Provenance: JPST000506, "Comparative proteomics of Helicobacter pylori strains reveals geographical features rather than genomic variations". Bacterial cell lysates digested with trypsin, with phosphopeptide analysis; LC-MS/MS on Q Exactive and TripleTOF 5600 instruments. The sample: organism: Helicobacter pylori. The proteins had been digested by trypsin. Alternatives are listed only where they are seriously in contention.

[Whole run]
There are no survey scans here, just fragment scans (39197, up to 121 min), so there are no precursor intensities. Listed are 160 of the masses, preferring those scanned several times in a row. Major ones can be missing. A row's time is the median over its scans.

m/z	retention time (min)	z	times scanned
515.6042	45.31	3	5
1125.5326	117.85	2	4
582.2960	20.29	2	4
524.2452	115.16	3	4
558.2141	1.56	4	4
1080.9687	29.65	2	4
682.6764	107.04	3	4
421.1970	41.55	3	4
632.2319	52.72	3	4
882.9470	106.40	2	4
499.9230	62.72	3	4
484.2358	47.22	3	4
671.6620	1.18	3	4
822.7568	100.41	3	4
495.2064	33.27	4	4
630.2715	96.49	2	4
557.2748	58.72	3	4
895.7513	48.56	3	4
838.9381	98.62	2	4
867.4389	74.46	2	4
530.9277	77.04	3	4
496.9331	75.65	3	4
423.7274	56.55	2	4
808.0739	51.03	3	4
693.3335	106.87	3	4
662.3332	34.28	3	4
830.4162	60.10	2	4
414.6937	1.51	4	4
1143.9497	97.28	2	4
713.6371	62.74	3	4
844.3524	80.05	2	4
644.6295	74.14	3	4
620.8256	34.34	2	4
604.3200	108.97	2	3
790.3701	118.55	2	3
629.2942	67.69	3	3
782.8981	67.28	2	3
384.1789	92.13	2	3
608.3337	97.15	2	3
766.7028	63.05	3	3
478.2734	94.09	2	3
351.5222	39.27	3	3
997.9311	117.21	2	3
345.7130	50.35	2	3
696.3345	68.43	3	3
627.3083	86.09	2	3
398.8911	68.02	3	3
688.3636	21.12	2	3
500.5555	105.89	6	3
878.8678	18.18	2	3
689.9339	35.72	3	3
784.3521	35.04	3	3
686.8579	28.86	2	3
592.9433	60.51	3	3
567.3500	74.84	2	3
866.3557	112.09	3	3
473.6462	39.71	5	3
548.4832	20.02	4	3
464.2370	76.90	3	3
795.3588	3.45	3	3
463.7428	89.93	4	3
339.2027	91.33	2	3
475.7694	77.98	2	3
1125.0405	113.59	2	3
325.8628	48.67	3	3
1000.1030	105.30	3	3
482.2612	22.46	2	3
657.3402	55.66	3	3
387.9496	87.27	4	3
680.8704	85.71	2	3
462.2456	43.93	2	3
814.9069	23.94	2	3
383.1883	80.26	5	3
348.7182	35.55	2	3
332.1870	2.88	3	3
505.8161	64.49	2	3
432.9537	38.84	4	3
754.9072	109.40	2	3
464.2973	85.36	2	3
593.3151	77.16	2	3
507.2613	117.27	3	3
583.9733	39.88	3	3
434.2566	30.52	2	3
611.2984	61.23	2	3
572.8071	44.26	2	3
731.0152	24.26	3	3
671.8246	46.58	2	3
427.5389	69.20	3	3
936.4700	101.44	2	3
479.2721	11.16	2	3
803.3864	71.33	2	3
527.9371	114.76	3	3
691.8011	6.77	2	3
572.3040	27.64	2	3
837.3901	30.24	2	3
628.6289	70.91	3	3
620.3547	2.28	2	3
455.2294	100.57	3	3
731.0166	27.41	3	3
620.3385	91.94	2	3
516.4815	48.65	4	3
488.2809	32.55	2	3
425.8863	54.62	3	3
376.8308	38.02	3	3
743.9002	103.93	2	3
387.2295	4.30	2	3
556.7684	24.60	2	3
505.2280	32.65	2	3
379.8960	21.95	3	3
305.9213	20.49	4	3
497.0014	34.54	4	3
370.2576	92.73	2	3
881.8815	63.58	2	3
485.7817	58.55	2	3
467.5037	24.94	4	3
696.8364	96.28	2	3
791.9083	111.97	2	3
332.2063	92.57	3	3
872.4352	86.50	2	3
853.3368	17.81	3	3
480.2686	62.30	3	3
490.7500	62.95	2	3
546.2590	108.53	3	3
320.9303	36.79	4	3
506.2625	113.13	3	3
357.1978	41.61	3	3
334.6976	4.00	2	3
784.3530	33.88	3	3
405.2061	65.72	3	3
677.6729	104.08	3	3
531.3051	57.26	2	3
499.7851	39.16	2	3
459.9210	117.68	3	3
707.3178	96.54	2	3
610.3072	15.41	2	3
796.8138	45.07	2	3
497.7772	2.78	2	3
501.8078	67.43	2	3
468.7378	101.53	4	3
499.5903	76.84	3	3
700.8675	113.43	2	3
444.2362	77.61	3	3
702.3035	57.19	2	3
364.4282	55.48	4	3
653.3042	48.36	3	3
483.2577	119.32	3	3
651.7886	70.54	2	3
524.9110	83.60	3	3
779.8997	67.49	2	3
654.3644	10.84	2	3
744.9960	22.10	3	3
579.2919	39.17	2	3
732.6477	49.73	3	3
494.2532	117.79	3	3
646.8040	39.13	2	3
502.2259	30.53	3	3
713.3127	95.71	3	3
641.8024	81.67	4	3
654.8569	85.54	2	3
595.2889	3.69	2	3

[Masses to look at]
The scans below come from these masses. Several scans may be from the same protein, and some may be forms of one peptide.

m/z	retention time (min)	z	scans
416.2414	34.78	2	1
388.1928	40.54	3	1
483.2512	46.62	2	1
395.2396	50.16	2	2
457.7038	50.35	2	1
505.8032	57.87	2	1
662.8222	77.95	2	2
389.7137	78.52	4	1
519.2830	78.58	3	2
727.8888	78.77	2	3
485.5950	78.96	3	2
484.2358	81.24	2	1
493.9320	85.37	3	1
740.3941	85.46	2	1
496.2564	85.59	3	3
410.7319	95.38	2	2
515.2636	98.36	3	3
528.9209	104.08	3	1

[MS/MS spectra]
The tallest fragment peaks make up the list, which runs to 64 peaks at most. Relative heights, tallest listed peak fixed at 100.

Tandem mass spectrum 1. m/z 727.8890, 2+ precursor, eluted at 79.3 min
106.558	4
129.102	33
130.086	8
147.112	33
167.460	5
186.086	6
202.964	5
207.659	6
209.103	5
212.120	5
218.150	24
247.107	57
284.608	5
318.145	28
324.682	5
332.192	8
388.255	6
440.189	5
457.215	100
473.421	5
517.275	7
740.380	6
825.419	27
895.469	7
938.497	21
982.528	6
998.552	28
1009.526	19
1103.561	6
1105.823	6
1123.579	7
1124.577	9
Explained peaks: y1-18 (129.102), y1-17 (130.086), y1 (147.112), int QG (186.086), y2 (218.150), y3 (332.192), b4-17 (440.189), b4 (457.215), y5 (517.275), b8 (825.419), b9 (938.497), y10 (998.552), b10 (1009.526), b11 (1123.579), b11 M+1 (1124.577)
Proposed peptide: RQGDPASLIANNAK [firm]

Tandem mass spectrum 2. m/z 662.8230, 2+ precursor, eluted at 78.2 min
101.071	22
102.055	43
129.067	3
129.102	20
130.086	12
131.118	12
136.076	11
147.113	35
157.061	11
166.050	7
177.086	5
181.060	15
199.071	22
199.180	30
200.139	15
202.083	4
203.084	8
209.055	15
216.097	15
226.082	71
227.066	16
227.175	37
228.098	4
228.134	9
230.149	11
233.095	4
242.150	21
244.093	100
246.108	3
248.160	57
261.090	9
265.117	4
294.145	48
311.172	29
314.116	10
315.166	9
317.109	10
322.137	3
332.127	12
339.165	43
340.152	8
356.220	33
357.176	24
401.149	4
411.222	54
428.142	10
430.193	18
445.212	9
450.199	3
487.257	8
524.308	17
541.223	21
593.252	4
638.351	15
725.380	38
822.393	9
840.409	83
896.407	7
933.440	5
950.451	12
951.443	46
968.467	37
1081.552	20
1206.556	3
Explained peaks: immonium Q (101.071), a1 (102.055), y1-18 (129.102), y1-17 (130.086), immonium Y (136.076), y1 (147.113), int NL-28 (200.139), int SN (202.083), a2 (216.097), b2-18 (226.082), b2-17 (227.066), int NL (228.134), y2-18 (230.149), int LQ (242.150), b2 (244.093), y2 (248.160), int YT (265.117), int SNL (315.166), int DSN (317.109), b3-18 (339.165), b3-17 (340.152), b3 (357.176), y3 (411.222), int DSNL (430.193), y4 (524.308), y5 (638.351), y6 (725.380), y7-18 (822.393), y7 (840.409), b8-18 (896.407), y8-18 (950.451), y8-17 (951.443), y8 (968.467), y9 (1081.552)
Proposed peptide: ENLQDSNLYTK [firm]

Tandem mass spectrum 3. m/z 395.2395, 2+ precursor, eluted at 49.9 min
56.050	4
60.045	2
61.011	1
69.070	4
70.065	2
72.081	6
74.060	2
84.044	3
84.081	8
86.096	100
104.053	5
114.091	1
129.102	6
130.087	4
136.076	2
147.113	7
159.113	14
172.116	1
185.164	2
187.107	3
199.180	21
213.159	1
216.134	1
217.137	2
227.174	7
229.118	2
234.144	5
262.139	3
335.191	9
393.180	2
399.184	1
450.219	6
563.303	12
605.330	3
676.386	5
Explained peaks: immonium S (60.045), immonium T (74.060), immonium K-17 (84.081), immonium L/I (86.096), y1-18 (129.102), y1-17 (130.087), y1 (147.113), a2 (199.180), y2-18 (216.134), b2 (227.174), int LD (229.118), y2 (234.144), y3 (335.191), y4 (450.219), y5 (563.303), y6 (676.386)
Proposed peptide: ILLDTSK [firm]

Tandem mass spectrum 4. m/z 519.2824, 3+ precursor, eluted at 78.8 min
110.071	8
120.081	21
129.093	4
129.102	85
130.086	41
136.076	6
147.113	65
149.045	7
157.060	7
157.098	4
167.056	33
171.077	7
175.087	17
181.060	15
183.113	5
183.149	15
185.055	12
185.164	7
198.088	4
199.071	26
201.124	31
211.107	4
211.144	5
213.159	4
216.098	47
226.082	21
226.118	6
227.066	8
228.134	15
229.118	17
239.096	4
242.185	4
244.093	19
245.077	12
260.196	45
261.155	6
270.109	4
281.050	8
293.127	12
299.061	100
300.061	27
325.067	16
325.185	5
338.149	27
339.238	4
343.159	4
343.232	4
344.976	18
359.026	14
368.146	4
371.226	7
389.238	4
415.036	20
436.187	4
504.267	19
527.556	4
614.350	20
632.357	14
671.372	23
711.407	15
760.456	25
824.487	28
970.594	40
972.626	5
Explained peaks: y1-18 (129.102), y1-17 (130.086), y1 (147.113), a2 (216.098), b2-18 (226.082), b2-17 (227.066), y2-18 (242.185), b2 (244.093), y2 (260.196), int LNP (325.185), int PLK (339.238), int DLN (343.159), y3-18 (371.226), y3 (389.238), y4 (504.267), y5-18 (614.350), y5 (632.357), int PLKKDE (711.407), y6 (760.456), y8 (970.594)
Proposed peptide: NEDLNPLKKDEIK [firm]

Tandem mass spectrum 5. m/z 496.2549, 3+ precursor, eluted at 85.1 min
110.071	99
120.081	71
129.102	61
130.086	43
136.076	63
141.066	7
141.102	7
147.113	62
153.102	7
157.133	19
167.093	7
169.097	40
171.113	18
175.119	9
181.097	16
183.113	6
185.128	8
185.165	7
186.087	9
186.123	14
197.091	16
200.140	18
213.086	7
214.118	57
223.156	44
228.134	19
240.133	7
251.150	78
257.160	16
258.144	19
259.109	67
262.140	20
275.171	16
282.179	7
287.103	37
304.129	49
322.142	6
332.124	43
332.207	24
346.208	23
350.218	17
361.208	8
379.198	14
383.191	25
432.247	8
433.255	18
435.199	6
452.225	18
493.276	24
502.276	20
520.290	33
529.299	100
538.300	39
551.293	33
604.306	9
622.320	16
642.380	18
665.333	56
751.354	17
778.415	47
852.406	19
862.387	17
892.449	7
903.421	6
Explained peaks: immonium H (110.071), immonium F (120.081), y1-18 (129.102), y1-17 (130.086), y1 (147.113), a2 (223.156), b2 (251.150), y2-18 (257.160), y2-17 (258.144), y2 (275.171), b3-18 (332.207), y3 (346.208), b3 (350.218), b4-18 (433.255), y4 (493.276), b5-18 (520.290), b5 (538.300), y5-18 (604.306), y5 (622.320), y6 (751.354), y7 (852.406)
Proposed peptide: HLVTSPTEEFAQK [firm]
Further peaks fit a co-eluting peptide: VNLNVYNR, charge 2, m/z 496.27; its peaks: y1 (175.119), b2 (214.118), y3 (452.225), y4 (551.293), y5 (665.333), y6 (778.415)

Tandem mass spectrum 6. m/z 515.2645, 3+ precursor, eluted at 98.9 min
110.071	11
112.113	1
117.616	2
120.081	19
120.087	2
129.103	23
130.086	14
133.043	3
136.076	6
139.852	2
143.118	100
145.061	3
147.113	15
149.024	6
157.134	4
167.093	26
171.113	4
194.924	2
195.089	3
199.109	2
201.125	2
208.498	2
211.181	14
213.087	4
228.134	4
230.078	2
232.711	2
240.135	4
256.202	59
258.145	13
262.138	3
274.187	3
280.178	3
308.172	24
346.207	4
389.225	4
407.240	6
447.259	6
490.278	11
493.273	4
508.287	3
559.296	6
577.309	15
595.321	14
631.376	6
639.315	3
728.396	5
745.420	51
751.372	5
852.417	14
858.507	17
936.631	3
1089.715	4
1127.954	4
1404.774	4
Against scan 5, this peptide measures about 57.03 Da heavier. The peaks in common include scan 5's y1, y3, y4, y6 and y7. Moved by the same mass: scan 5's b2 to 308.172, b3 to 407.240, b5 to 595.321.
Explained peaks: immonium H (110.071), immonium F (120.081), y1-18 (129.103), y1-17 (130.086), y1 (147.113), a1 (167.093), b1 (195.089), y2-17 (258.145), a2 (280.178), b2 (308.172), y3 (346.207), b3-18 (389.225), b3 (407.240), b4-18 (490.278), y4 (493.273), b4 (508.287), b5-18 (577.309), b5 (595.321), y6 (751.372), y7 (852.417)
Proposed peptide: (+57.02)-HLVTSPTEEFAQK [fair] / H(+57.02)LVTSPTEEFAQK [speculative]

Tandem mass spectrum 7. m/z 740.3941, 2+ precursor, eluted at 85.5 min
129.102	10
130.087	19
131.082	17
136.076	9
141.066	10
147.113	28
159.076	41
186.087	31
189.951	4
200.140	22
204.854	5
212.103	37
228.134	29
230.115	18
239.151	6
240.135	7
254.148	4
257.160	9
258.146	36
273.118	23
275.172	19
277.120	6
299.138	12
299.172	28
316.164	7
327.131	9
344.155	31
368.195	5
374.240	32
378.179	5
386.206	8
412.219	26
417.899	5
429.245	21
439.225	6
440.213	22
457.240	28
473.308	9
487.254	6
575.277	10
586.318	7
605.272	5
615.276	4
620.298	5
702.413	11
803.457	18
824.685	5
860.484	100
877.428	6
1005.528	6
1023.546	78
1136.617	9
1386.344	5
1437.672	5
Explained peaks: y1-18 (129.102), y1-17 (130.087), a2 (131.082), immonium Y (136.076), b2-18 (141.066), y1 (147.113), b2 (159.076), int AN (186.087), int NL-28 (200.140), b3-18 (212.103), int NL (228.134), b3 (230.115), y2-18 (257.160), y2-17 (258.146), int SAN (273.118), y2 (275.172), int ANL (299.172), a4 (316.164), b4-17 (327.131), b4 (344.155), y3 (374.240), int SANL (386.206), a5 (429.245), b5-18 (439.225), b5-17 (440.213), b5 (457.240), y4 (473.308), b6 (620.298), y6 (702.413), y7 (803.457), y8 (860.484), y9-18 (1005.528), y9 (1023.546)
Proposed peptide: ASANLYGTTQVVQK [firm]

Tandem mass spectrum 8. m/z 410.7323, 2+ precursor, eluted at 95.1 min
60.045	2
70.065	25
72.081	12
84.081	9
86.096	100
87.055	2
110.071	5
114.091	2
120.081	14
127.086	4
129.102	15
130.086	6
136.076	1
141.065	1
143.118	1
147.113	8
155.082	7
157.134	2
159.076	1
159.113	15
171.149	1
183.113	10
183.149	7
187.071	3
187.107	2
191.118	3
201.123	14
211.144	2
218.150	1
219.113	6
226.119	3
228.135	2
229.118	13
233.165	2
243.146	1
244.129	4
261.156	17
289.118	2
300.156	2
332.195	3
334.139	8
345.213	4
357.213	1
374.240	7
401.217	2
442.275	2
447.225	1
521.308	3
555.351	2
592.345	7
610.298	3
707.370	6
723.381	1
Explained peaks: immonium K-17 (84.081), immonium L/I (86.096), immonium N (87.055), immonium F (120.081), y1-18 (129.102), y1-17 (130.086), y1 (147.113), int DA-28 (159.076), int DA (187.071), int AF-28 (191.118), a2 (201.123), int AF (219.113), int LN (228.135), b2 (229.118), y2-18 (243.146), y2-17 (244.129), y2 (261.156), b3 (300.156), int AFL (332.195), int DAF (334.139), y3-17 (357.213), y3 (374.240), b4 (447.225), y4 (521.308), y5 (592.345), y6 (707.370)
Proposed peptide: LDAFLNK [firm]

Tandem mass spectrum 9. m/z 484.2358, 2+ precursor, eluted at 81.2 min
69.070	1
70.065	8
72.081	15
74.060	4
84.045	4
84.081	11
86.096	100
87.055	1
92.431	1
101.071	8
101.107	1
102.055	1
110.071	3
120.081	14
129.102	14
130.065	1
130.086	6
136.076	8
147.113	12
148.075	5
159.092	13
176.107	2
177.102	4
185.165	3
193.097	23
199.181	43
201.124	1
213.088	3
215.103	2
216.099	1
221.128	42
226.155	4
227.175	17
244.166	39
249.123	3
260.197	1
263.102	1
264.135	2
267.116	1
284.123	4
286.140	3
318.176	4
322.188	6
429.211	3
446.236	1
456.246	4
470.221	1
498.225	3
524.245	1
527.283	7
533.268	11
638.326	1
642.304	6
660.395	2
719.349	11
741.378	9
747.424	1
Explained peaks: a1 (74.060), immonium Q-17 (84.045), immonium K-17 (84.081), immonium N (87.055), immonium Q (101.071), immonium K (101.107), immonium F (120.081), y1-18 (129.102), y1-17 (130.086), y1 (147.113), immonium W (159.092), a2 (221.128), b2 (249.123), y3 (318.176), y4-17 (429.211), y4 (446.236), y5 (533.268), y6 (719.349)
Proposed peptide: TFWSQGNK [firm]

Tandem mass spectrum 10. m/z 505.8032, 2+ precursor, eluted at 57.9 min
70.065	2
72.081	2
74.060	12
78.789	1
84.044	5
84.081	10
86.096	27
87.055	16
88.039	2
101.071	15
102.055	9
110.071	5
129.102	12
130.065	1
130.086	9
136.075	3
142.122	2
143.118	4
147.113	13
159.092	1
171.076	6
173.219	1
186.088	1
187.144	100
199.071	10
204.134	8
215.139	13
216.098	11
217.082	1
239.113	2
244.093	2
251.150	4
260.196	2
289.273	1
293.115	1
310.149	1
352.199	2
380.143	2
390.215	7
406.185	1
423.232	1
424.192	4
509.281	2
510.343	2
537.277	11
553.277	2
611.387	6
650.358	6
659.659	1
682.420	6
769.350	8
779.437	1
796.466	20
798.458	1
Explained peaks: a1 (74.060), immonium K-17 (84.081), immonium L/I (86.096), immonium N (87.055), immonium H (110.071), y1-18 (129.102), y1-17 (130.086), y1 (147.113), int NA (186.088), a2 (187.144), b2 (215.139), int TH (239.113), int HL (251.150), y2 (260.196), int ATH (310.149), int THL (352.199), int ATHL (423.232), int NATH (424.192), y4 (510.343), y5 (611.387), y6 (682.420), y7-17 (779.437), y7 (796.466)
Proposed peptide: TLNATHLIK [firm]

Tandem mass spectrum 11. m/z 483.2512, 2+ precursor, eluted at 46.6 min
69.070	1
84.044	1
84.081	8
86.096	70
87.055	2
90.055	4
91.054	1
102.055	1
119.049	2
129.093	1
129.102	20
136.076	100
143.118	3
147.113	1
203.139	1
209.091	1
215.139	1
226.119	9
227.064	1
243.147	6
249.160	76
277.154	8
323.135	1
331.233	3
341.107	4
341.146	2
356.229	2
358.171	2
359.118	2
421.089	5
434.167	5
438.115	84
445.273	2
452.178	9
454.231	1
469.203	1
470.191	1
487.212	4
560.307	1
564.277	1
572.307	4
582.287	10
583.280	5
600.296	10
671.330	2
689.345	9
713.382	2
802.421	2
Explained peaks: immonium E-18 (84.044), immonium K-17 (84.081), immonium L/I (86.096), immonium N (87.055), y1 (90.055), immonium E (102.055), immonium Y (136.076), y2 (203.139), int NK (243.147), a2 (249.160), b2 (277.154), y3 (331.233), int EDN-18 (341.107), int NKL (356.229), int DNK (358.171), int EDN (359.118), y4 (445.273), int EDNK (487.212), y5 (560.307), y6-18 (671.330), y6 (689.345), y7 (802.421)
Proposed peptide: YIEDNKLA [firm]

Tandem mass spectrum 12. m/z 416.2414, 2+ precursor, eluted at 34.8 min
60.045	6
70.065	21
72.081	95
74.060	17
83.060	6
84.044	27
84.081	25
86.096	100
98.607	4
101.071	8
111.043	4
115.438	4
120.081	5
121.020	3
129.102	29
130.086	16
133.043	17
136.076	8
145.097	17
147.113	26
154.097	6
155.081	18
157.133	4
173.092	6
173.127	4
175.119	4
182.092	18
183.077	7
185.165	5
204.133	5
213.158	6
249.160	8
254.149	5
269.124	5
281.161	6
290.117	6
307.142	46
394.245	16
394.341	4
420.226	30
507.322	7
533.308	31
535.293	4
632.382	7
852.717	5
Explained peaks: immonium V (72.081), immonium Q-17 (84.044), immonium K-17 (84.081), immonium L/I (86.096), a1 (101.071), y1-18 (129.102), y1-17 (130.086), immonium C(cam) (133.043), y1 (147.113), b2-18 (182.092), b2-17 (183.077), int VL-28 (185.165), int VL (213.158), b3-18 (281.161), y2-17 (290.117), y2 (307.142), b4-18 (394.245), y3 (420.226), b5-18 (507.322), y4 (533.308), y5 (632.382)
Proposed peptide: QAVLLC(+57.02)K [firm]

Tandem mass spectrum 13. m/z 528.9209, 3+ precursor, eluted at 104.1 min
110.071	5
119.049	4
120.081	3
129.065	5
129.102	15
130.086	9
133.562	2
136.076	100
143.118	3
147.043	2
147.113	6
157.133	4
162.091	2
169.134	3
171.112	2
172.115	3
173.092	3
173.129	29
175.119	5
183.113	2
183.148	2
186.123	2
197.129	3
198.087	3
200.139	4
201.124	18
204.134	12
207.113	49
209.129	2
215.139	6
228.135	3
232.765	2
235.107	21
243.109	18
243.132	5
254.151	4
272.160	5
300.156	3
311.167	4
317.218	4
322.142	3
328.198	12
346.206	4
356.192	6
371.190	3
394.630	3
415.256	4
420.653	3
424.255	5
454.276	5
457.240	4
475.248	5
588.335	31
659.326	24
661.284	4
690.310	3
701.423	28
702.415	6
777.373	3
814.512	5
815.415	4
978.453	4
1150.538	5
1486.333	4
Explained peaks: immonium H (110.071), y1-18 (129.102), y1-17 (130.086), immonium Y (136.076), int LG-28 (143.118), y1 (147.113), int LG (171.112), int AT (173.092), int SL-28 (173.129), int SL-18 (183.113), y2-18 (186.123), int SL (201.124), y2 (204.134), a2 (207.113), b2 (235.107), int ASL-18 (254.151), int ASL (272.160), y3 (317.218), b3 (322.142), y4 (454.276), y6 (777.373), y8 (978.453), y10 (1150.538)
Proposed peptide: YASLATNSC(+57.02)YHLGK [firm]
Further peaks fit a co-eluting peptide: GANLILEQAK, charge 2, m/z 528.81; its peaks: b2 (129.065), b3 (243.109), y3 (346.206), b4 (356.192), y4 (475.248), y5 (588.335), y6 (701.423)

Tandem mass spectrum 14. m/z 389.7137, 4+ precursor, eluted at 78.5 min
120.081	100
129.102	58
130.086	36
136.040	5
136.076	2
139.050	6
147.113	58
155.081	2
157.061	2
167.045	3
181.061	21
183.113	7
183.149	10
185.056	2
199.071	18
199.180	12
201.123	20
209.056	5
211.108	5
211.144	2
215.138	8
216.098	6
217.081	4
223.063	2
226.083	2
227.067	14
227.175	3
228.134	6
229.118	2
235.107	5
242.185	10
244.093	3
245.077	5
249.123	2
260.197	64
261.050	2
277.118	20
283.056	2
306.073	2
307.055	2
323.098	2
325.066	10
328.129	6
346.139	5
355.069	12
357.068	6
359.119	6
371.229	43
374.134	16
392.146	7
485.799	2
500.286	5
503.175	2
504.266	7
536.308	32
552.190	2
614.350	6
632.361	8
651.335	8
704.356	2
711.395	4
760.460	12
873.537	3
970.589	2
The same neutral mass as scan 4, in a different charge state and at about the same time. Shared peaks include that scan's b2, y1, y2, y4, y5, y6 and y8.
Explained peaks: y1-18 (129.102), y1-17 (130.086), y1 (147.113), a2 (216.098), b2-18 (226.083), b2-17 (227.067), y2-18 (242.185), b2 (244.093), y2 (260.197), b3 (359.119), y3-18 (371.229), y8^2 (485.799), y4 (504.266), y5-18 (614.350), y5 (632.361), y6 (760.460), y7 (873.537), y8 (970.589)
Proposed peptide: NEDLNPLKKDEIK [firm]

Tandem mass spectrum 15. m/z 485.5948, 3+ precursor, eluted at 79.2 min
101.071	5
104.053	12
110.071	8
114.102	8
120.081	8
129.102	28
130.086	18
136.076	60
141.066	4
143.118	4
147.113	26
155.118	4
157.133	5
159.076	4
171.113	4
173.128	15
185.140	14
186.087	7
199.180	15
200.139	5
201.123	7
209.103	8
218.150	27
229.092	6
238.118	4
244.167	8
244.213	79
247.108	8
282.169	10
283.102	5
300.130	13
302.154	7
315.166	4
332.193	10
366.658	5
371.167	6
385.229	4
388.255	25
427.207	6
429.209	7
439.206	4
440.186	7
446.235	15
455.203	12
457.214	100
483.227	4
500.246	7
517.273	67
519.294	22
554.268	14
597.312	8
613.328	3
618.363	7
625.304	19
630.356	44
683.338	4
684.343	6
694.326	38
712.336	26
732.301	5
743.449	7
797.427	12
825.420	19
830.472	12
The same neutral mass as scan 1, in a different charge state and at about the same time. Shared peaks include scan 1's b4, b8, y1, y2, y3 and y5.
Explained peaks: immonium Q (101.071), y1-18 (129.102), y1-17 (130.086), int AS-18 (141.066), y1 (147.113), int AS (159.076), int QG (186.087), y2-18 (200.139), y2-17 (201.123), y2 (218.150), int NN (229.092), int ANN (300.130), y3-17 (315.166), y3 (332.193), int ANNA (371.167), y4-17 (429.209), b4-18 (439.206), b4-17 (440.186), y4 (446.235), b4 (457.214), y5-17 (500.246), y5 (517.273), b5 (554.268), a6 (597.312), y6-17 (613.328), b6 (625.304), y6 (630.356), a7 (684.343), b7-18 (694.326), b7 (712.336), a8 (797.427), b8 (825.420), y8 (830.472)
Proposed peptide: RQGDPASLIANNAK [firm]

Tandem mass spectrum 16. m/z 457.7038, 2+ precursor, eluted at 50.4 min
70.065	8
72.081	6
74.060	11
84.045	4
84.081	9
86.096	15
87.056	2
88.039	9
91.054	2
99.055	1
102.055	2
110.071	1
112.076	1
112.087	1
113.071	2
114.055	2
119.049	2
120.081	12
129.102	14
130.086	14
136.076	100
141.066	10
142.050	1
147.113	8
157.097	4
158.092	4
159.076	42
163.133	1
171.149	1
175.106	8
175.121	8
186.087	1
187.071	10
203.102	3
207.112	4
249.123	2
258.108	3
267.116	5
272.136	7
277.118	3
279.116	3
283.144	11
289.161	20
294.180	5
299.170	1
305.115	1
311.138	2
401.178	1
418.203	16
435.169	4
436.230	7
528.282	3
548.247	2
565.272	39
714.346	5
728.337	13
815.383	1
Explained peaks: immonium E-18 (84.045), immonium N (87.056), a1 (88.039), immonium E (102.055), immonium R-17 (112.087), immonium F (120.081), immonium Y (136.076), y1-17 (158.092), a2 (159.076), y1 (175.121), b2 (187.071), int FE-28 (249.123), y2-17 (272.136), int FE (277.118), y4^2 (283.144), y2 (289.161), int YF (311.138), y3-17 (401.178), y3 (418.203), y4-17 (548.247), y4 (565.272), y5 (728.337)
Proposed peptide: DAYFENR [firm]

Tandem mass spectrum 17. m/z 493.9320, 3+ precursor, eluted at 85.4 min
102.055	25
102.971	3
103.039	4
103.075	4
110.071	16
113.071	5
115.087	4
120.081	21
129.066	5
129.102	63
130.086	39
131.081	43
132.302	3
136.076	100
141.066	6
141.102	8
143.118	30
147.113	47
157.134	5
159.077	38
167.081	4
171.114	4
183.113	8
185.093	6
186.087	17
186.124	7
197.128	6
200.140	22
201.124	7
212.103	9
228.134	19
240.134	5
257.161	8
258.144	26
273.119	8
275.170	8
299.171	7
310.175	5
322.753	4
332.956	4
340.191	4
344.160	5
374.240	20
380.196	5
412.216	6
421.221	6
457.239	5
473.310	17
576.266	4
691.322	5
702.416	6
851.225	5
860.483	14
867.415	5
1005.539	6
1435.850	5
The same neutral mass as scan 7, in a different charge state and at about the same time. Shared peaks include scan 7's b4, b5, y1, y2, y3, y4, y6 and y8.
Explained peaks: y1-18 (129.102), y1-17 (130.086), a2 (131.081), immonium Y (136.076), b2-18 (141.066), y1 (147.113), b2 (159.077), int AN (186.087), int NL-28 (200.140), b3-18 (212.103), int NL (228.134), y2-18 (257.161), y2-17 (258.144), int SAN (273.119), y2 (275.170), int ANL (299.171), b4 (344.160), y3 (374.240), b5 (457.239), y4 (473.310), y6 (702.416), y8 (860.483), y9-18 (1005.539)
Proposed peptide: ASANLYGTTQVVQK [firm]

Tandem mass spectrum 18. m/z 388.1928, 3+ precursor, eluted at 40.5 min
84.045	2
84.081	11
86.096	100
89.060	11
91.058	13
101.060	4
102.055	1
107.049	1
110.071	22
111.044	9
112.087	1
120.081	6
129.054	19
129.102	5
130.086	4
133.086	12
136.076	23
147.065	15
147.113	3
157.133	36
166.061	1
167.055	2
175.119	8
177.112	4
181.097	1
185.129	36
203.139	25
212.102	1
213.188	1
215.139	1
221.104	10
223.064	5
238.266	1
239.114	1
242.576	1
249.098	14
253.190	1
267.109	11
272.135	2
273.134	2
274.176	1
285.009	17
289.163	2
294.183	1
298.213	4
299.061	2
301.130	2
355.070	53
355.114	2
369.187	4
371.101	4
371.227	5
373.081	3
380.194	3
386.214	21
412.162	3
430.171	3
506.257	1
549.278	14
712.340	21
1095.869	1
Explained peaks: immonium E-18 (84.045), immonium L/I (86.096), immonium E (102.055), immonium H (110.071), immonium R-17 (112.087), immonium Y (136.076), a2 (157.133), y1 (175.119), b2 (185.129), int PN (212.102), int EH-28 (239.114), int EH-18 (249.098), int EH (267.109), y2-17 (272.135), int HY-28 (273.134), y2 (289.163), int HY (301.130), y3-17 (369.187), int LEH (380.194), y3 (386.214), int EHY-18 (412.162), int EHY (430.171), y4 (549.278), y5 (712.340)
Proposed peptide: ALEHYYPNR [firm]

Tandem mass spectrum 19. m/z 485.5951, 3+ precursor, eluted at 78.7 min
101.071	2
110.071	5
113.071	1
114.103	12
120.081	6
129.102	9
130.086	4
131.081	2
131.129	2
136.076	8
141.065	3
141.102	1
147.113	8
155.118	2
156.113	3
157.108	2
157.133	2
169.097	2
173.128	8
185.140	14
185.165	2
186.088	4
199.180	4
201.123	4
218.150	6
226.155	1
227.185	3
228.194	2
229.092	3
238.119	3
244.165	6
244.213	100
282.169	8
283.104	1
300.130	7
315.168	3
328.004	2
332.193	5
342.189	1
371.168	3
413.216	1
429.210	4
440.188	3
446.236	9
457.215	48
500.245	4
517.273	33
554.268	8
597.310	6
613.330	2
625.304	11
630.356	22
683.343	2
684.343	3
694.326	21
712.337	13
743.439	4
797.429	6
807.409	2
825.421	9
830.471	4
Same neutral mass as scan 1, at another charge. Recurring here: that scan's b4, b8, y1, y2, y3 and y5.
Explained peaks: immonium Q (101.071), y1-18 (129.102), y1-17 (130.086), int PA-28 (141.102), y1 (147.113), int PA (169.097), int QG (186.088), y2-17 (201.123), y2 (218.150), int NN (229.092), int ANN (300.130), y3-17 (315.168), y3 (332.193), b3 (342.189), int ANNA (371.168), b8^2 (413.216), y4-17 (429.210), b4-17 (440.188), y4 (446.236), b4 (457.215), y5-17 (500.245), y5 (517.273), b5 (554.268), a6 (597.310), y6-17 (613.330), b6 (625.304), y6 (630.356), a7 (684.343), b7-18 (694.326), b7 (712.337), y7 (743.439), a8 (797.429), b8-18 (807.409), b8 (825.421), y8 (830.471)
Proposed peptide: RQGDPASLIANNAK [firm]

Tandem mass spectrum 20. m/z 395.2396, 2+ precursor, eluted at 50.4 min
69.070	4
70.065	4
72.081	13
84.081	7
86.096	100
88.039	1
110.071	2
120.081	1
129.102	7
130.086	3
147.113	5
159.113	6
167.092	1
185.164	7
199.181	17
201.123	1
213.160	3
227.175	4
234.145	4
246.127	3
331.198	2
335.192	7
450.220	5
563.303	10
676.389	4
Same precursor as scan 3. Shared peaks include scan 3's b2, y1, y2, y3, y4, y5 and y6.
Explained peaks: immonium K-17 (84.081), immonium L/I (86.096), immonium D (88.039), y1-18 (129.102), y1-17 (130.086), y1 (147.113), a2 (199.181), b2 (227.175), y2 (234.145), y3 (335.192), y4 (450.220), y5 (563.303), y6 (676.389)
Proposed peptide: ILLDTSK [firm]

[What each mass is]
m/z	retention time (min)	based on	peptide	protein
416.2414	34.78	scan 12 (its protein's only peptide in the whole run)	QAVLLC(+57.02)K	bioA (rests on one peptide)
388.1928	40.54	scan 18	ALEHYYPNR	UDP-glucose 4-epimerase (A0ABD4B601)
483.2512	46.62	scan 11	YIEDNKLA	acpP
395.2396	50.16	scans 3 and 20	ILLDTSK	UDP-glucose 4-epimerase (A0ABD4B601)
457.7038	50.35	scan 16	DAYFENR	dfp
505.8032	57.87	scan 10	TLNATHLIK	UDP-glucose 4-epimerase (A0ABD4B601)
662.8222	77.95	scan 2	ENLQDSNLYTK	DUF262 domain-containing protein (A0AAE7APQ2)
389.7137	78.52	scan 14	NEDLNPLKKDEIK	rpsA
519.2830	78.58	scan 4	NEDLNPLKKDEIK	rpsA
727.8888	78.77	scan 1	RQGDPASLIANNAK	UDP-glucose 4-epimerase (A0ABD4B601)
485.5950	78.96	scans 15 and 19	RQGDPASLIANNAK	UDP-glucose 4-epimerase (A0ABD4B601)
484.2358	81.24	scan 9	TFWSQGNK	Transporter (A0AAE7AT12)
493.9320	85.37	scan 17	ASANLYGTTQVVQK	Transporter (A0AAE7AT12)
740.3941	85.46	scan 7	ASANLYGTTQVVQK	Transporter (A0AAE7AT12)
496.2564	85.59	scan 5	HLVTSPTEEFAQK	rpsA
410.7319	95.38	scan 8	LDAFLNK	UDP-glucose 4-epimerase (A0ABD4B601)
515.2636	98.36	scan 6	(+57.02)-HLVTSPTEEFAQK (site uncertain)	rpsA
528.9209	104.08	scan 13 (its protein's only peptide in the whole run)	YASLATNSC(+57.02)YHLGK	SAM-dependent methyltransferase (A0ABD6QVW5) (rests on one peptide)

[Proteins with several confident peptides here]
- Scans 1, 3, 8, 10, 15, 18, 19 and 20: 5 peptides of UDP-glucose 4-epimerase (AM496_02940, A0ABD4B601). These scans cover residues 44-52, 66-72, 162-168, 201-209 and 299-312 of its 344 residues.
- Scans 4, 5, 6 and 14: 2 peptides of Small ribosomal subunit protein bS1 (rpsA, P56008). These scans cover residues 445-457 and 489-501 of its 556 residues.
- Scans 7, 9 and 17: 2 peptides of Transporter (HK440_03405, A0AAE7AT12). These scans cover residues 337-350 and 441-448 of its 587 residues.